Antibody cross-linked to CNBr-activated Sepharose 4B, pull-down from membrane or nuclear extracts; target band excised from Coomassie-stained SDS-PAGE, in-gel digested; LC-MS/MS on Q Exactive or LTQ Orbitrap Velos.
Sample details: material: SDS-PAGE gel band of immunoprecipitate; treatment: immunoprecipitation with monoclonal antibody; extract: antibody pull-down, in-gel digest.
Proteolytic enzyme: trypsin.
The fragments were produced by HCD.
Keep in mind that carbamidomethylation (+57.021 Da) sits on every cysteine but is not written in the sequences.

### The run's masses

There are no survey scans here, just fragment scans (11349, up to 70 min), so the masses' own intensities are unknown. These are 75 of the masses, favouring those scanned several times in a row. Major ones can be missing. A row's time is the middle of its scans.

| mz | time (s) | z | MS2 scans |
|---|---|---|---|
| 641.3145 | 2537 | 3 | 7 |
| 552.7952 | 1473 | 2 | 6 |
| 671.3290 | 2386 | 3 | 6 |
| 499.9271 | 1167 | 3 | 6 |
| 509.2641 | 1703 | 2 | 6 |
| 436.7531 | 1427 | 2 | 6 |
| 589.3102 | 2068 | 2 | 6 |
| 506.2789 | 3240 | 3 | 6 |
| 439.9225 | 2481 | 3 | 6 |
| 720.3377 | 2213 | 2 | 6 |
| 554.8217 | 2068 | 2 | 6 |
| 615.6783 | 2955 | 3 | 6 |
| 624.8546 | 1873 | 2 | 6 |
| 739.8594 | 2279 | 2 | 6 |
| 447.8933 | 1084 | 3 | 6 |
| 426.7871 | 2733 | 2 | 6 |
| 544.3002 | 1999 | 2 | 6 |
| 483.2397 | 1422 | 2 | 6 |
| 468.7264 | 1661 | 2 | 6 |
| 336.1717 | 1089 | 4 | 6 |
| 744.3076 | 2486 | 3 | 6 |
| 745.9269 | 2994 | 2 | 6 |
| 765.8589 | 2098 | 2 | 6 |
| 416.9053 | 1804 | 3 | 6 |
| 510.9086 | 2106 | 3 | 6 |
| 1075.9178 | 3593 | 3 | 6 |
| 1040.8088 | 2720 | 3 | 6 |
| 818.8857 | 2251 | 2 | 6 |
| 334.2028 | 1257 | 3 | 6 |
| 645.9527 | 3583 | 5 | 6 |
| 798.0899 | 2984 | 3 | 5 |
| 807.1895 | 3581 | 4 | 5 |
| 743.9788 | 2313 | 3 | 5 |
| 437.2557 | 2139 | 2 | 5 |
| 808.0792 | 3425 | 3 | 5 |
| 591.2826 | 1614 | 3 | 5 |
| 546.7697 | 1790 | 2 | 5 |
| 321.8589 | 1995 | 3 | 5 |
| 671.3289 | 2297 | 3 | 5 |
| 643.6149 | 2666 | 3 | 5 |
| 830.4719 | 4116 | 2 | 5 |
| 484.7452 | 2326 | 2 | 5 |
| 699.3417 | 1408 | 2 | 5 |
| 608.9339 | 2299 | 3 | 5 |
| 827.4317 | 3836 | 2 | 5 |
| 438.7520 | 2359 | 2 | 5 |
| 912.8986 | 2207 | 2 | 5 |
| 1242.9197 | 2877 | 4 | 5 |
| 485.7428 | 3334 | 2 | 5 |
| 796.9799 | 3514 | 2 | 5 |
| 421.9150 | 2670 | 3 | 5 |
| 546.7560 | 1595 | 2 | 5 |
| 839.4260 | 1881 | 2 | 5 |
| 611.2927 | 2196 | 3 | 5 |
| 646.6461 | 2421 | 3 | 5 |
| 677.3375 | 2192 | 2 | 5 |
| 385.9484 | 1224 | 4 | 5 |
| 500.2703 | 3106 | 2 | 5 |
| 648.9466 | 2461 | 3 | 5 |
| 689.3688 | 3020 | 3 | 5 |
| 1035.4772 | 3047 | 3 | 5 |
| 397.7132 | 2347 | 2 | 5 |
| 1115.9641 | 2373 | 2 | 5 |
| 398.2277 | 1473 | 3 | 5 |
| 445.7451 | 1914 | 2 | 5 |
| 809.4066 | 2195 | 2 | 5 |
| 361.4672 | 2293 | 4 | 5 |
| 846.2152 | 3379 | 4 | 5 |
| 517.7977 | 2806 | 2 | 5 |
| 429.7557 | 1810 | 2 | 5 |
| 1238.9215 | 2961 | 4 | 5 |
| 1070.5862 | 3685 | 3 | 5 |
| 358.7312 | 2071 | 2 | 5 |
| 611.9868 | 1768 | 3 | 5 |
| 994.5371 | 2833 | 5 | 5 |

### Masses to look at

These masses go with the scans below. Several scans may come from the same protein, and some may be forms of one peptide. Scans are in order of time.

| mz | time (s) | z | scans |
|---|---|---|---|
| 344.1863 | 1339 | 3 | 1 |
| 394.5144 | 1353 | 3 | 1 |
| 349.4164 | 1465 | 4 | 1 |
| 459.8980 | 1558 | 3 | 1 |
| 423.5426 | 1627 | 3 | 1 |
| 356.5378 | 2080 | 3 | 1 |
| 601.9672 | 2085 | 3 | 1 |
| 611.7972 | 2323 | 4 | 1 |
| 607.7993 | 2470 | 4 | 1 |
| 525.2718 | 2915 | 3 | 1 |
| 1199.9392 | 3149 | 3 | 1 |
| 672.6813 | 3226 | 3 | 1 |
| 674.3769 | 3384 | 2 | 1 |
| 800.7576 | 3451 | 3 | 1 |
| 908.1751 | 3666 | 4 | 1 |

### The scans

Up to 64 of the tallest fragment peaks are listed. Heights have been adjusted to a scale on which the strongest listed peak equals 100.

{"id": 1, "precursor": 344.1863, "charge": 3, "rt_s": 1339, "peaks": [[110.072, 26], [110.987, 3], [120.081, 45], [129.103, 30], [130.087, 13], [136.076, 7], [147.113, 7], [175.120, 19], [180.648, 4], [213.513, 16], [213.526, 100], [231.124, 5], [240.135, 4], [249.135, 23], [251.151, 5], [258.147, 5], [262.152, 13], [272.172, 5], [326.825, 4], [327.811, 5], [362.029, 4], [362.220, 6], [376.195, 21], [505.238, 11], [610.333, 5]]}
Assignment: KHLFENSR
Posterior probability: 99%
Source protein: Outer mitochondrial transmembrane helix translocase (ATAD1, Q8NBU5, Homo sapiens)
Peak assignments: 110.072 is H immonium, 120.081 is F immonium, 175.120 is y(1), 249.135 is b(2)-17, 251.151 is internal HL, 262.152 is y(2), 362.220 is b(3)-17, 376.195 is y(3), 505.238 is y(4)

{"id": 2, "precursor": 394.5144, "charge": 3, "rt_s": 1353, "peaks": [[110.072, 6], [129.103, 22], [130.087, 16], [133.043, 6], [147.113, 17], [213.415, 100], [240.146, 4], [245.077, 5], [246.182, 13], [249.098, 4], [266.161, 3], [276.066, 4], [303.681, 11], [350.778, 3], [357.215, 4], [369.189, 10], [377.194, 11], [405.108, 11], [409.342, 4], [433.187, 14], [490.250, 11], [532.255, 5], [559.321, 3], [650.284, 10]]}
Assignment: M(+15.99)REVCDEVK
Posterior probability: 99%
Source protein: Serine hydroxymethyltransferase, mitochondrial (SHMT2, P34897, Homo sapiens)
Peak assignments: 129.103 is y(1)-18, 130.087 is y(1)-17, 133.043 is C(cam) immonium, 147.113 is y(1), 240.146 is b(2)-64, 246.182 is y(2), 357.215 is y(3)-18, 369.189 is b(3)-64, 405.108 is internal CDE, 433.187 is b(3), 490.250 is y(4), 532.255 is b(4), 650.284 is y(5)

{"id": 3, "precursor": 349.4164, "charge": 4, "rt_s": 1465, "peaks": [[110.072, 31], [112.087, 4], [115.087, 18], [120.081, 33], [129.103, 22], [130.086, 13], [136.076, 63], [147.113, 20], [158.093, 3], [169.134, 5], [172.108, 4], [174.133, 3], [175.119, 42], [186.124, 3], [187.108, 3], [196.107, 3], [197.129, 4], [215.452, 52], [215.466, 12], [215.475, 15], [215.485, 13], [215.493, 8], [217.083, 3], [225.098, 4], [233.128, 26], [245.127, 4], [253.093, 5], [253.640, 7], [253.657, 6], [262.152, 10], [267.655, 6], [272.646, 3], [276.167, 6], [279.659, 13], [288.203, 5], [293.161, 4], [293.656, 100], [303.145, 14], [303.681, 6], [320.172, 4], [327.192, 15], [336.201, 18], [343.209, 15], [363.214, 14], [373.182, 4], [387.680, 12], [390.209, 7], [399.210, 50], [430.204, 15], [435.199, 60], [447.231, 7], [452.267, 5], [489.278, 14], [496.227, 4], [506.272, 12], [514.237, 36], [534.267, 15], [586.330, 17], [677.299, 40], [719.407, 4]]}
Assignment: YRDVSPYDHSR
Posterior probability: 99%
Source protein: Tyrosine-protein phosphatase non-receptor type 2 (PTPN2, P17706, Homo sapiens)
Peak assignments: 110.072 is H immonium, 112.087 is R-17 immonium, 136.076 is Y immonium, 158.093 is y(1)-17, 175.119 is y(1), 187.108 is internal VS, 225.098 is internal HS, 245.127 is y(2)-17, 253.093 is internal DH, 262.152 is y(2), 303.145 is b(2)-17, 320.172 is b(2), 387.680 is y(6)(2+), 399.210 is y(3), 435.199 is b(3), 496.227 is y(4)-18, 506.272 is a(4), 514.237 is y(4), 534.267 is b(4), 677.299 is y(5)

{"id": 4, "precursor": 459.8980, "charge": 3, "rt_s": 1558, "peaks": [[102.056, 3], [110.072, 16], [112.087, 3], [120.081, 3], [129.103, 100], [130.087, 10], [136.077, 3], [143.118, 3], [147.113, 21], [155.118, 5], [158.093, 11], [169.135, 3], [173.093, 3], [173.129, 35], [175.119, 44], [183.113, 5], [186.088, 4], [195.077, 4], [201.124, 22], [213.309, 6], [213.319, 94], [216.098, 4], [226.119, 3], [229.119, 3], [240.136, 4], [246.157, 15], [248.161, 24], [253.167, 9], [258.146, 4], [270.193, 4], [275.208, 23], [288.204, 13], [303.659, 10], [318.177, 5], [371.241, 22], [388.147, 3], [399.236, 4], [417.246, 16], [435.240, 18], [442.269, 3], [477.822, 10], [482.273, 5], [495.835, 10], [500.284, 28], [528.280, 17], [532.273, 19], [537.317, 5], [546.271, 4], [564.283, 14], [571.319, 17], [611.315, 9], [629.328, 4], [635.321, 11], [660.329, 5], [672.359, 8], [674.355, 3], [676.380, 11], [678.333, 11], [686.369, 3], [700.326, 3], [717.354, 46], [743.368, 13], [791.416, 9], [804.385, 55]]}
Assignment: LREETNAEM(+15.99)LR
Posterior probability: 99%
Source protein: GRAM domain-containing protein 4 (GRAMD4, Q6IC98, Homo sapiens)
Peak assignments: 102.056 is E immonium, 112.087 is R-17 immonium, 158.093 is y(1)-17, 175.119 is y(1), 253.167 is b(2)-17, 270.193 is b(2), 288.204 is y(2), 371.241 is a(3), 399.236 is b(3), 435.240 is y(3), 500.284 is a(4), 528.280 is b(4), 546.271 is y(4)-18, 564.283 is y(4), 571.319 is y(5)-64, 611.315 is b(5)-18, 629.328 is b(5), 635.321 is y(5), 743.368 is b(6)

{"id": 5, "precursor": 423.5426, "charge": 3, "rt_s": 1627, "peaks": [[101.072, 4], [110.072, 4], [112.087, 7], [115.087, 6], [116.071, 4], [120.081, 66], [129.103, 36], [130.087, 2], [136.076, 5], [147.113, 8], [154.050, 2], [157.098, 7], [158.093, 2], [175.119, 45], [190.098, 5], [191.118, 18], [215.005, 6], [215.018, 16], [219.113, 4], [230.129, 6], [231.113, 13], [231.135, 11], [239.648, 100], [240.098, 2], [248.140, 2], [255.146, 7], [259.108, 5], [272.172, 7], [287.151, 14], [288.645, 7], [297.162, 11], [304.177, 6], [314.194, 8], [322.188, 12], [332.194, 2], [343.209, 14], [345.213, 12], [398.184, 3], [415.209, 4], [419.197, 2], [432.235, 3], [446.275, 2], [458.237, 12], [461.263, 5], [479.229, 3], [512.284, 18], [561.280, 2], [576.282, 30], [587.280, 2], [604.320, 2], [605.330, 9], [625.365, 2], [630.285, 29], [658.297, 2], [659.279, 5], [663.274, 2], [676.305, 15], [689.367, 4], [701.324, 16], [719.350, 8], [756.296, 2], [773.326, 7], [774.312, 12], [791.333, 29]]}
Assignment: QFREDDFRR
Posterior probability: 99%
Source protein: Serine hydroxymethyltransferase, mitochondrial (SHMT2, P34897, Homo sapiens)
Peak assignments: 101.072 is a(1), 112.087 is R-17 immonium, 120.081 is F immonium, 158.093 is y(1)-17, 175.119 is y(1), 231.135 is y(3)-17(2+), 239.648 is y(3)(2+), 248.140 is a(2), 259.108 is b(2)-17, 288.645 is y(4)-17(2+), 297.162 is y(4)(2+), 304.177 is internal FR, 314.194 is y(2)-17, 415.209 is b(3)-17, 419.197 is y(6)(2+), 432.235 is b(3), 461.263 is y(3)-17, 561.280 is b(4), 658.297 is b(5)-18, 659.279 is b(5)-17, 676.305 is b(5), 773.326 is b(6)-18, 774.312 is b(6)-17, 791.333 is b(6)

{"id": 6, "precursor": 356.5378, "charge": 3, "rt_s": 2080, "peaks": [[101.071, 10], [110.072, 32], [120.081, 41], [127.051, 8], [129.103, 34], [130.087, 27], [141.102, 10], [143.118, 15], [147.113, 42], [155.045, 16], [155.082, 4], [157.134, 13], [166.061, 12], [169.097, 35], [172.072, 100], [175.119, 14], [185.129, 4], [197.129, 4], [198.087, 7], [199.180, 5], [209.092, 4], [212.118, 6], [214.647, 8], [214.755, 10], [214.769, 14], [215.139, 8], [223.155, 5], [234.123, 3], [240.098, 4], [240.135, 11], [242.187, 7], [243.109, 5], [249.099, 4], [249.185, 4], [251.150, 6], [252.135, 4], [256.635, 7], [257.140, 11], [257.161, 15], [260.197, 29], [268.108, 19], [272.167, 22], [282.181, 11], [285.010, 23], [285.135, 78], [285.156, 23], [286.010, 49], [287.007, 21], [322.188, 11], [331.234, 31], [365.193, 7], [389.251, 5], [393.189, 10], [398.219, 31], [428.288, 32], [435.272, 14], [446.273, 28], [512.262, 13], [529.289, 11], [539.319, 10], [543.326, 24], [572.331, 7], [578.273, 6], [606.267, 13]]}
Assignment: FHINQPALK
Posterior probability: 99%
Source protein: Outer mitochondrial transmembrane helix translocase (ATAD1, Q8NBU5, Homo sapiens)
Peak assignments: 101.071 is Q immonium, 110.072 is H immonium, 120.081 is F immonium, 129.103 is y(1)-18, 130.087 is y(1)-17, 147.113 is y(1), 214.647 is y(4)(2+), 242.187 is y(2)-18, 256.635 is b(4)(2+), 257.140 is a(2), 260.197 is y(2), 282.181 is internal PAL, 285.135 is b(2), 331.234 is y(3), 365.193 is internal HIN, 398.219 is b(3), 428.288 is y(4), 512.262 is b(4), 539.319 is y(5)-17

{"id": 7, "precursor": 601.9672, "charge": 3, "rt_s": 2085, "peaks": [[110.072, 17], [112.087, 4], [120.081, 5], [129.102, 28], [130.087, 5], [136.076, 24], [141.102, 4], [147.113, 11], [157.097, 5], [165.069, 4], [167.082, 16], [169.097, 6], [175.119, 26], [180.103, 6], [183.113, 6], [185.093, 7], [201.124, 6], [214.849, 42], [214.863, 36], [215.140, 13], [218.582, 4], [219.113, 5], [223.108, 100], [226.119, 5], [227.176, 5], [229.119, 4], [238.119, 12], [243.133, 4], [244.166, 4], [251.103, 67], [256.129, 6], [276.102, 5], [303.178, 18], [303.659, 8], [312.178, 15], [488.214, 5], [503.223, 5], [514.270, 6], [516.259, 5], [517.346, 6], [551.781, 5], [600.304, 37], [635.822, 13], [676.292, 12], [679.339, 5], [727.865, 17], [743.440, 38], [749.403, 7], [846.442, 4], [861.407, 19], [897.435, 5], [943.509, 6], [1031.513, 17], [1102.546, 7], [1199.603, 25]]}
Assignment: SYVPSAPAGLGKEEDAGR
Posterior probability: 99%
Source protein: GRAM domain-containing protein 4 (GRAMD4, Q6IC98, Homo sapiens)
Peak assignments: 112.087 is R-17 immonium, 136.076 is Y immonium, 141.102 is internal AP-28, 157.097 is internal PS-28, 167.082 is internal PS-18, 169.097 is internal AP, 175.119 is y(1), 185.093 is internal PS, 223.108 is a(2), 226.119 is internal PAG, 238.119 is internal PSA-18, 251.103 is b(2), 256.129 is internal PSA, 303.178 is y(3), 516.259 is y(10)(2+), 551.781 is y(11)(2+), 600.304 is y(12)(2+), 635.822 is y(13)(2+), 676.292 is y(6), 679.339 is y(14)(2+), 727.865 is y(15)(2+), 861.407 is y(8), 1031.513 is y(10), 1102.546 is y(11), 1199.603 is y(12)

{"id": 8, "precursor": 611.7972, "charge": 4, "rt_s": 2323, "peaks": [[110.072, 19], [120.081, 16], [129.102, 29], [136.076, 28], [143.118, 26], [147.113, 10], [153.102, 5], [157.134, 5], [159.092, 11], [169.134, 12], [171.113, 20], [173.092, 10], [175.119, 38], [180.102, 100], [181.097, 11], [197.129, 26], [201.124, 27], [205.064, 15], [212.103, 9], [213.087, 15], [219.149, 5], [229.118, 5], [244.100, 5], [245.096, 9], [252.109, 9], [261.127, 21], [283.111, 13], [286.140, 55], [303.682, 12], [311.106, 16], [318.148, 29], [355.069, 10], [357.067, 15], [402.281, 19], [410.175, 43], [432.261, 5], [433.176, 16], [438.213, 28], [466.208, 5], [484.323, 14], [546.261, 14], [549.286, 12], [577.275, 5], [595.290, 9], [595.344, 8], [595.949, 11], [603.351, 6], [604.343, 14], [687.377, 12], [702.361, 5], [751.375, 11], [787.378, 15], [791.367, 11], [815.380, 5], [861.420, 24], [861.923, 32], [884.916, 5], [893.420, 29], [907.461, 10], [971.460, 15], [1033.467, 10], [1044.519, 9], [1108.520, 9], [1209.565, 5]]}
Assignment: IM(+15.99)GLDLPDGGHLTHGYM(+15.99)SDVKR
Posterior probability: 99%
Source protein: Serine hydroxymethyltransferase, mitochondrial (SHMT2, P34897, Homo sapiens)
Peak assignments: 110.072 is H immonium, 136.076 is Y immonium, 175.119 is y(1), 197.129 is b(2)-64, 252.109 is internal GGH, 261.127 is b(2), 286.140 is internal GLD, 318.148 is b(3), 402.281 is y(3), 433.176 is internal M(+15.99)GLD, 546.261 is b(5), 577.275 is internal PDGGHL, 595.344 is b(6)-64, 595.949 is y(16)(3+), 604.343 is y(5), 687.377 is y(6)-64, 751.375 is y(6), 787.378 is y(14)(2+), 861.420 is y(16)-64(2+), 861.923 is y(16)-64(2+) 13C, 893.420 is y(16)(2+), 907.461 is y(8)-64, 971.460 is y(8), 1044.519 is y(9)-64, 1108.520 is y(9), 1209.565 is y(10)

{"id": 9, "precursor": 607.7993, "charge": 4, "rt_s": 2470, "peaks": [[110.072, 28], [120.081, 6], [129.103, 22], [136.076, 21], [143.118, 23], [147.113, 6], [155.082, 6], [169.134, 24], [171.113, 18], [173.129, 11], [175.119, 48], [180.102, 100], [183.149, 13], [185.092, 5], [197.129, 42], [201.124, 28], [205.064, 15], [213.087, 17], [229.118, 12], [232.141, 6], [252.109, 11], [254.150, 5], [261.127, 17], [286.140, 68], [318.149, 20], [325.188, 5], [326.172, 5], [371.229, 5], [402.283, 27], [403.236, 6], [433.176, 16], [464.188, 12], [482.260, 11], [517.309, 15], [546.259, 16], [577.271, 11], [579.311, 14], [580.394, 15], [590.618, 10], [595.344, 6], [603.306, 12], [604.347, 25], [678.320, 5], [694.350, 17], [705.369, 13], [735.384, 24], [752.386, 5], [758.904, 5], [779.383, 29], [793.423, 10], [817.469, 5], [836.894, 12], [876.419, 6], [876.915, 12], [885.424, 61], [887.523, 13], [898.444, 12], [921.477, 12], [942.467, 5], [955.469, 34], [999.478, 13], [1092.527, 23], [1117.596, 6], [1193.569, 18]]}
Relative to scan 8, this peptide measures about 15.99 Da lighter. The peaks in common include scan 8's b(2), b(3), b(5), y(1), y(3) and y(5). Moved by the same mass, divided by the ion's charge: scan 8's y(6) to 735.384, y(8) to 955.469, y(9) to 1092.527, y(10) to 1193.569, y(14)(2+) to 779.383.
Assignment: IM(+15.99)GLDLPDGGHLTHGYMSDVKR
Posterior probability: 99%
Source protein: Serine hydroxymethyltransferase, mitochondrial (SHMT2, P34897, Homo sapiens)
Peak assignments: 110.072 is H immonium, 136.076 is Y immonium, 143.118 is internal GL-28, 171.113 is internal GL, 175.119 is y(1), 185.092 is internal PD-28, 197.129 is b(2)-64, 201.124 is internal LD-28, 205.064 is internal M(+15.99)G, 213.087 is internal PD, 229.118 is internal LD, 252.109 is internal GGH, 254.150 is b(3)-64, 261.127 is b(2), 286.140 is internal GLD, 318.149 is b(3), 326.172 is internal DLP, 402.283 is y(3), 433.176 is internal M(+15.99)GLD, 464.188 is internal PDGGH, 482.260 is b(5)-64, 517.309 is y(4), 546.259 is b(5), 577.271 is internal PDGGHL, 590.618 is y(16)(3+), 595.344 is b(6)-64, 604.347 is y(5), 735.384 is y(6), 779.383 is y(14)(2+), 836.894 is y(15)(2+), 876.419 is y(16)-18(2+), 876.915 is y(16)-17(2+), 885.424 is y(16)(2+), 898.444 is y(7), 955.469 is y(8), 999.478 is y(18)(2+), 1092.527 is y(9), 1193.569 is y(10)

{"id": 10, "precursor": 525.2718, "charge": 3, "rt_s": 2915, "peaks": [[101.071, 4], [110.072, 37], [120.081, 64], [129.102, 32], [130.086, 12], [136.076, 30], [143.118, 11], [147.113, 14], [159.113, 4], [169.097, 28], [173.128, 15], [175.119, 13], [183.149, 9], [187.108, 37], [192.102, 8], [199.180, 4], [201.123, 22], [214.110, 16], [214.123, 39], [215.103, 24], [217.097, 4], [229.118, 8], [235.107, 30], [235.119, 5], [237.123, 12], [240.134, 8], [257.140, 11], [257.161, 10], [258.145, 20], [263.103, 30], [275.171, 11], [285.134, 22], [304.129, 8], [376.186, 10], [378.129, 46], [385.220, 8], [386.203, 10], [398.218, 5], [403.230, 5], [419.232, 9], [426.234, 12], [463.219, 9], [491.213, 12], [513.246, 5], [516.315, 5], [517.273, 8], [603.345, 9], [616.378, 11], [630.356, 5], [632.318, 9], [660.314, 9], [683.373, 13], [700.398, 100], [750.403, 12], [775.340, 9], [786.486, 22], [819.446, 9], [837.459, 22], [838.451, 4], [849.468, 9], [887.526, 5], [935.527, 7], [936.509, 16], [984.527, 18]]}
Assignment: VDFDIFHPSLQQK
Posterior probability: 99%
Source protein: NADH dehydrogenase (ubiquinone) complex I, assembly factor 6 (NDUFAF6, Q330K2, Homo sapiens)
Peak assignments: 101.071 is Q immonium, 110.072 is H immonium, 120.081 is F immonium, 129.102 is y(1)-18, 130.086 is y(1)-17, 147.113 is y(1), 173.128 is internal SL-28, 187.108 is a(2), 201.123 is internal SL, 215.103 is b(2), 229.118 is internal DI, 235.107 is internal DF-28, 235.119 is internal HP, 257.140 is internal FH-28, 257.161 is y(2)-18, 258.145 is y(2)-17, 263.103 is internal DF, 275.171 is y(2), 285.134 is internal FH, 376.186 is internal FDI, 378.129 is internal DFD, 385.220 is y(3)-18, 386.203 is y(3)-17, 398.218 is internal IFH, 403.230 is y(3), 419.232 is y(7)(2+), 426.234 is internal PSLQ, 491.213 is internal DFDI, 513.246 is internal DIFH, 516.315 is y(4), 603.345 is y(5), 683.373 is y(6)-17, 700.398 is y(6), 819.446 is y(7)-18, 837.459 is y(7), 984.527 is y(8)

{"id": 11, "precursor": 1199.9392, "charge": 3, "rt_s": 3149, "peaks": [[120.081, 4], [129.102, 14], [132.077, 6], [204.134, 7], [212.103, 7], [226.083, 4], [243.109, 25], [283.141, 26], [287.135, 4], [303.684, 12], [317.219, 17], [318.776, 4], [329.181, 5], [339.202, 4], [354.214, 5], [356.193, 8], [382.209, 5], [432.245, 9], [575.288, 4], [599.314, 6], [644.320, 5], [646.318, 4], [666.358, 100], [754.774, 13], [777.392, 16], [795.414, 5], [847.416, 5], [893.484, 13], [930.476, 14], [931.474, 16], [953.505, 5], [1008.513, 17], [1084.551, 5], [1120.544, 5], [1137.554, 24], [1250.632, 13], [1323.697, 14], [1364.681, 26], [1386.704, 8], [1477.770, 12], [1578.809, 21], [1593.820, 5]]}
Assignment: not identified

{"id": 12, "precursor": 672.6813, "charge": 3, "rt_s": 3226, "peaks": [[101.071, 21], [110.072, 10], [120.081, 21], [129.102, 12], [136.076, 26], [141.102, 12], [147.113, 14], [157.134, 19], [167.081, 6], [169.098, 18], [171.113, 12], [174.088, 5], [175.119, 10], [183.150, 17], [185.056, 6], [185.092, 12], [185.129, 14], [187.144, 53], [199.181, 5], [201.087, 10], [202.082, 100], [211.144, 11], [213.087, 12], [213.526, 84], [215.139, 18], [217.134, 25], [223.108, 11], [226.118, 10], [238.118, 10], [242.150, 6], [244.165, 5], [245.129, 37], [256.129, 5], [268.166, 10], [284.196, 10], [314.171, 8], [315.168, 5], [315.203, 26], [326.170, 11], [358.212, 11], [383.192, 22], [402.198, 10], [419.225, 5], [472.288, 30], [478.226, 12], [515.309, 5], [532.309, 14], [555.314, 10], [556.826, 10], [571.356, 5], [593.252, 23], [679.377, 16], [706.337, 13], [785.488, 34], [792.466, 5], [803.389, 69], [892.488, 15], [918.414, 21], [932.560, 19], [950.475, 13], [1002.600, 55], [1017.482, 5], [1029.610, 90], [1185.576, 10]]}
Assignment: AIAELGIYPAVDPLDSTS(+27.99)R
Posterior probability: 35%
Other contenders: AIAELGIYPAVDPLDS(+27.99)TSR (35%); AIAELGIYPAVDPLDST(+27.99)SR (15%)
The site of the modification is ambiguous.
Source protein: ATP synthase F(1) complex subunit beta, mitochondrial (ATP5F1B, P06576, Homo sapiens)
Peak assignments (first sequence): 136.076 is Y immonium, 157.134 is a(2), 175.119 is y(1), 185.129 is b(2), 402.198 is y(7)(2+), 478.226 is y(4), 555.314 is b(6), 593.252 is y(5), 706.337 is y(6), 803.389 is y(7), 918.414 is y(8), 1017.482 is y(9), 1185.576 is y(11)

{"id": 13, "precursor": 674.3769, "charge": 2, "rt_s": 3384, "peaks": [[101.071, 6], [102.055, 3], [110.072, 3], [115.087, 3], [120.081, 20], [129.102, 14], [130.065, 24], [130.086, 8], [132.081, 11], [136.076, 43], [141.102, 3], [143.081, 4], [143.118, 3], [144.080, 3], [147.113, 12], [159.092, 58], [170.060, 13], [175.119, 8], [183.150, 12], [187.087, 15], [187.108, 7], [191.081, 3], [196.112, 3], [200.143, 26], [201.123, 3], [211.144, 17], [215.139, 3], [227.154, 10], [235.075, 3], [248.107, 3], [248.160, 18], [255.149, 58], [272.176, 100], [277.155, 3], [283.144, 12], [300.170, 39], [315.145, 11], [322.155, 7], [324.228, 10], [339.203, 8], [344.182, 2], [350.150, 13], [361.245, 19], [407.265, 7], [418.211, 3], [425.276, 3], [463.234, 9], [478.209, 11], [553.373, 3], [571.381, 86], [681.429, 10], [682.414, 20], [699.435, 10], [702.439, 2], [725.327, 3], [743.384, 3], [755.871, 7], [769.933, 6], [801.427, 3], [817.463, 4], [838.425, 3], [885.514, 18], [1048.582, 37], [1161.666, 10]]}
Assignment: WLYWQPILTK
Posterior probability: 99%
Source protein: Tyrosine-protein phosphatase non-receptor type 2 (PTPN2, P17706, Homo sapiens)
Peak assignments: 101.071 is Q immonium, 129.102 is y(1)-18, 130.086 is y(1)-17, 136.076 is Y immonium, 147.113 is y(1), 159.092 is W immonium, 183.150 is internal PI-28, 211.144 is internal PI, 215.139 is internal LT, 248.160 is y(2), 272.176 is a(2), 277.155 is internal LY, 300.170 is b(2), 315.145 is internal WQ, 322.155 is internal YW-28, 324.228 is internal PIL, 339.203 is internal QPI, 350.150 is internal YW, 361.245 is y(3), 425.276 is internal PILT, 463.234 is b(3), 478.209 is internal YWQ, 553.373 is y(5)-18, 571.381 is y(5), 681.429 is y(6)-18, 682.414 is y(6)-17, 699.435 is y(6), 885.514 is y(7), 1048.582 is y(8), 1161.666 is y(9)

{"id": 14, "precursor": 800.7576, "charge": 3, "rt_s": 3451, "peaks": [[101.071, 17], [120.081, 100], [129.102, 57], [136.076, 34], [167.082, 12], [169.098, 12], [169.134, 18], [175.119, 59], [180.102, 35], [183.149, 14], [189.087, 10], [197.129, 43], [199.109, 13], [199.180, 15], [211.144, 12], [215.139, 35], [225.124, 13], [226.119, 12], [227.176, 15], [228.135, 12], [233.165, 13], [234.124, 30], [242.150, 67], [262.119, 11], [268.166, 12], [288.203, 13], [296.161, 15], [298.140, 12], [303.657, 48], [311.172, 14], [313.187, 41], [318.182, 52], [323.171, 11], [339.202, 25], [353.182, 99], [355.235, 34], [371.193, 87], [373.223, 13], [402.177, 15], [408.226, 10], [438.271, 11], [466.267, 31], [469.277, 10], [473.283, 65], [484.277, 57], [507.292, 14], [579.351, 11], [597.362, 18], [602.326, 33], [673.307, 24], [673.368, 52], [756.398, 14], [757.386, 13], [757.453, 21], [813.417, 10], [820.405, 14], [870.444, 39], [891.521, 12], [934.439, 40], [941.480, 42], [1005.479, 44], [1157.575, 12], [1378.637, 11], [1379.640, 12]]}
Assignment: ELQLILQALGTSQANM(+15.99)AEGQLR
Posterior probability: 99%
Source protein: Glutamyl-tRNA(Gln) amidotransferase subunit B, mitochondrial (GATB, O75879, Homo sapiens)
Peak assignments: 101.071 is Q immonium, 175.119 is y(1), 215.139 is a(2), 225.124 is b(2)-18, 242.150 is internal ALG, 288.203 is y(2), 313.187 is internal LQA, 353.182 is b(3)-18, 355.235 is internal LQL, 371.193 is b(3), 466.267 is b(4)-18, 473.283 is y(4), 484.277 is b(4), 579.351 is b(5)-18, 597.362 is b(5), 602.326 is y(5), 673.368 is y(6), 756.398 is y(7)-64, 820.405 is y(7), 870.444 is y(8)-64, 934.439 is y(8), 941.480 is y(9)-64, 1005.479 is y(9), 1378.637 is y(13), 1379.640 is y(13) 13C

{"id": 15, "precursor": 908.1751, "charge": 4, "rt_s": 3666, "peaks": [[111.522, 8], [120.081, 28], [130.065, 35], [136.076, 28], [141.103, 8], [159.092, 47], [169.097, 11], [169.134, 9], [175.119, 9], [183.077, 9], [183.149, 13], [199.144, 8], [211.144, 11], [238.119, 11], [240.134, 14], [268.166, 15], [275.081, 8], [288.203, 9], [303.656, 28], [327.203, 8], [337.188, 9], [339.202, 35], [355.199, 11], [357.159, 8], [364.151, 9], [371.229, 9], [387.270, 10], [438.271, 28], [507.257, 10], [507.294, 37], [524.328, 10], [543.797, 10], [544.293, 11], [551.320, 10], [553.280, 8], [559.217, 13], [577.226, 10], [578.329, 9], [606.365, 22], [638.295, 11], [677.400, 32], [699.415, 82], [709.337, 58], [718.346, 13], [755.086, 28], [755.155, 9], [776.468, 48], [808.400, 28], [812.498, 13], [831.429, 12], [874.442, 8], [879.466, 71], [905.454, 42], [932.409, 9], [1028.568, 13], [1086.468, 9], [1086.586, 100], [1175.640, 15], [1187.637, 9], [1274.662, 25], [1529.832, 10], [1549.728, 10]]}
Assignment: no confident match
A peptide near this m/z would explain some peaks: EANFDINQLYDCNWVVVNCSTPGNFFHVLR/4 at m/z 907.92, with 175.119 is y(1), 288.203 is y(2), 387.270 is y(3), 524.328 is y(4), 577.226 is b(5), 932.409 is b(8), 1086.586 is y(9), 1187.637 is y(10), 1274.662 is y(11)

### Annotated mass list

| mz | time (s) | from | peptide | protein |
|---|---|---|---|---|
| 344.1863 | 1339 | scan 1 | KHLFENSR | ATAD1 |
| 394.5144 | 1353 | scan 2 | M(+15.99)REVCDEVK | SHMT2 |
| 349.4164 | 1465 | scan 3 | YRDVSPYDHSR | PTPN2 |
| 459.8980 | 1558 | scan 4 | LREETNAEM(+15.99)LR | GRAMD4 |
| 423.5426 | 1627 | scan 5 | QFREDDFRR | SHMT2 |
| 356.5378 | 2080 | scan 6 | FHINQPALK | ATAD1 |
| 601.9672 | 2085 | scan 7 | SYVPSAPAGLGKEEDAGR | GRAMD4 |
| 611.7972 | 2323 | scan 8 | IM(+15.99)GLDLPDGGHLTHGYM(+15.99)SDVKR | SHMT2 |
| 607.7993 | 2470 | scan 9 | IM(+15.99)GLDLPDGGHLTHGYMSDVKR | SHMT2 |
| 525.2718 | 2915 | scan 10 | VDFDIFHPSLQQK | NDUFAF6 |
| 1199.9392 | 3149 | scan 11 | no label | - |
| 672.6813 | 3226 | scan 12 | AIAELGIYPAVDPLDSTS(+27.99)R (site uncertain) | ATP5F1B |
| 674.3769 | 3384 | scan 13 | WLYWQPILTK | PTPN2 |
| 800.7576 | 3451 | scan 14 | ELQLILQALGTSQANM(+15.99)AEGQLR | GATB |
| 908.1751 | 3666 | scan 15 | no label | - |

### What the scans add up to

- Scans 1 and 6: 2 peptides of Outer mitochondrial transmembrane helix translocase (ATAD1, Q8NBU5, Homo sapiens). These scans cover residues 114-121 and 255-263 of its 361 residues.
- Scans 2, 5, 8 and 9: 3 peptides of Serine hydroxymethyltransferase, mitochondrial (SHMT2, P34897, Homo sapiens). These scans cover residues 161-182, 237-245 and 435-443 of its 504 residues.
- Scans 3 and 13: 2 peptides of Tyrosine-protein phosphatase non-receptor type 2 (PTPN2, P17706, Homo sapiens). These scans cover residues 48-58 and 382-391 of its 415 residues.
- Scans 4 and 7: 2 peptides of GRAM domain-containing protein 4 (GRAMD4, Q6IC98, Homo sapiens). These scans cover residues 101-111 and 421-438 of its 578 residues.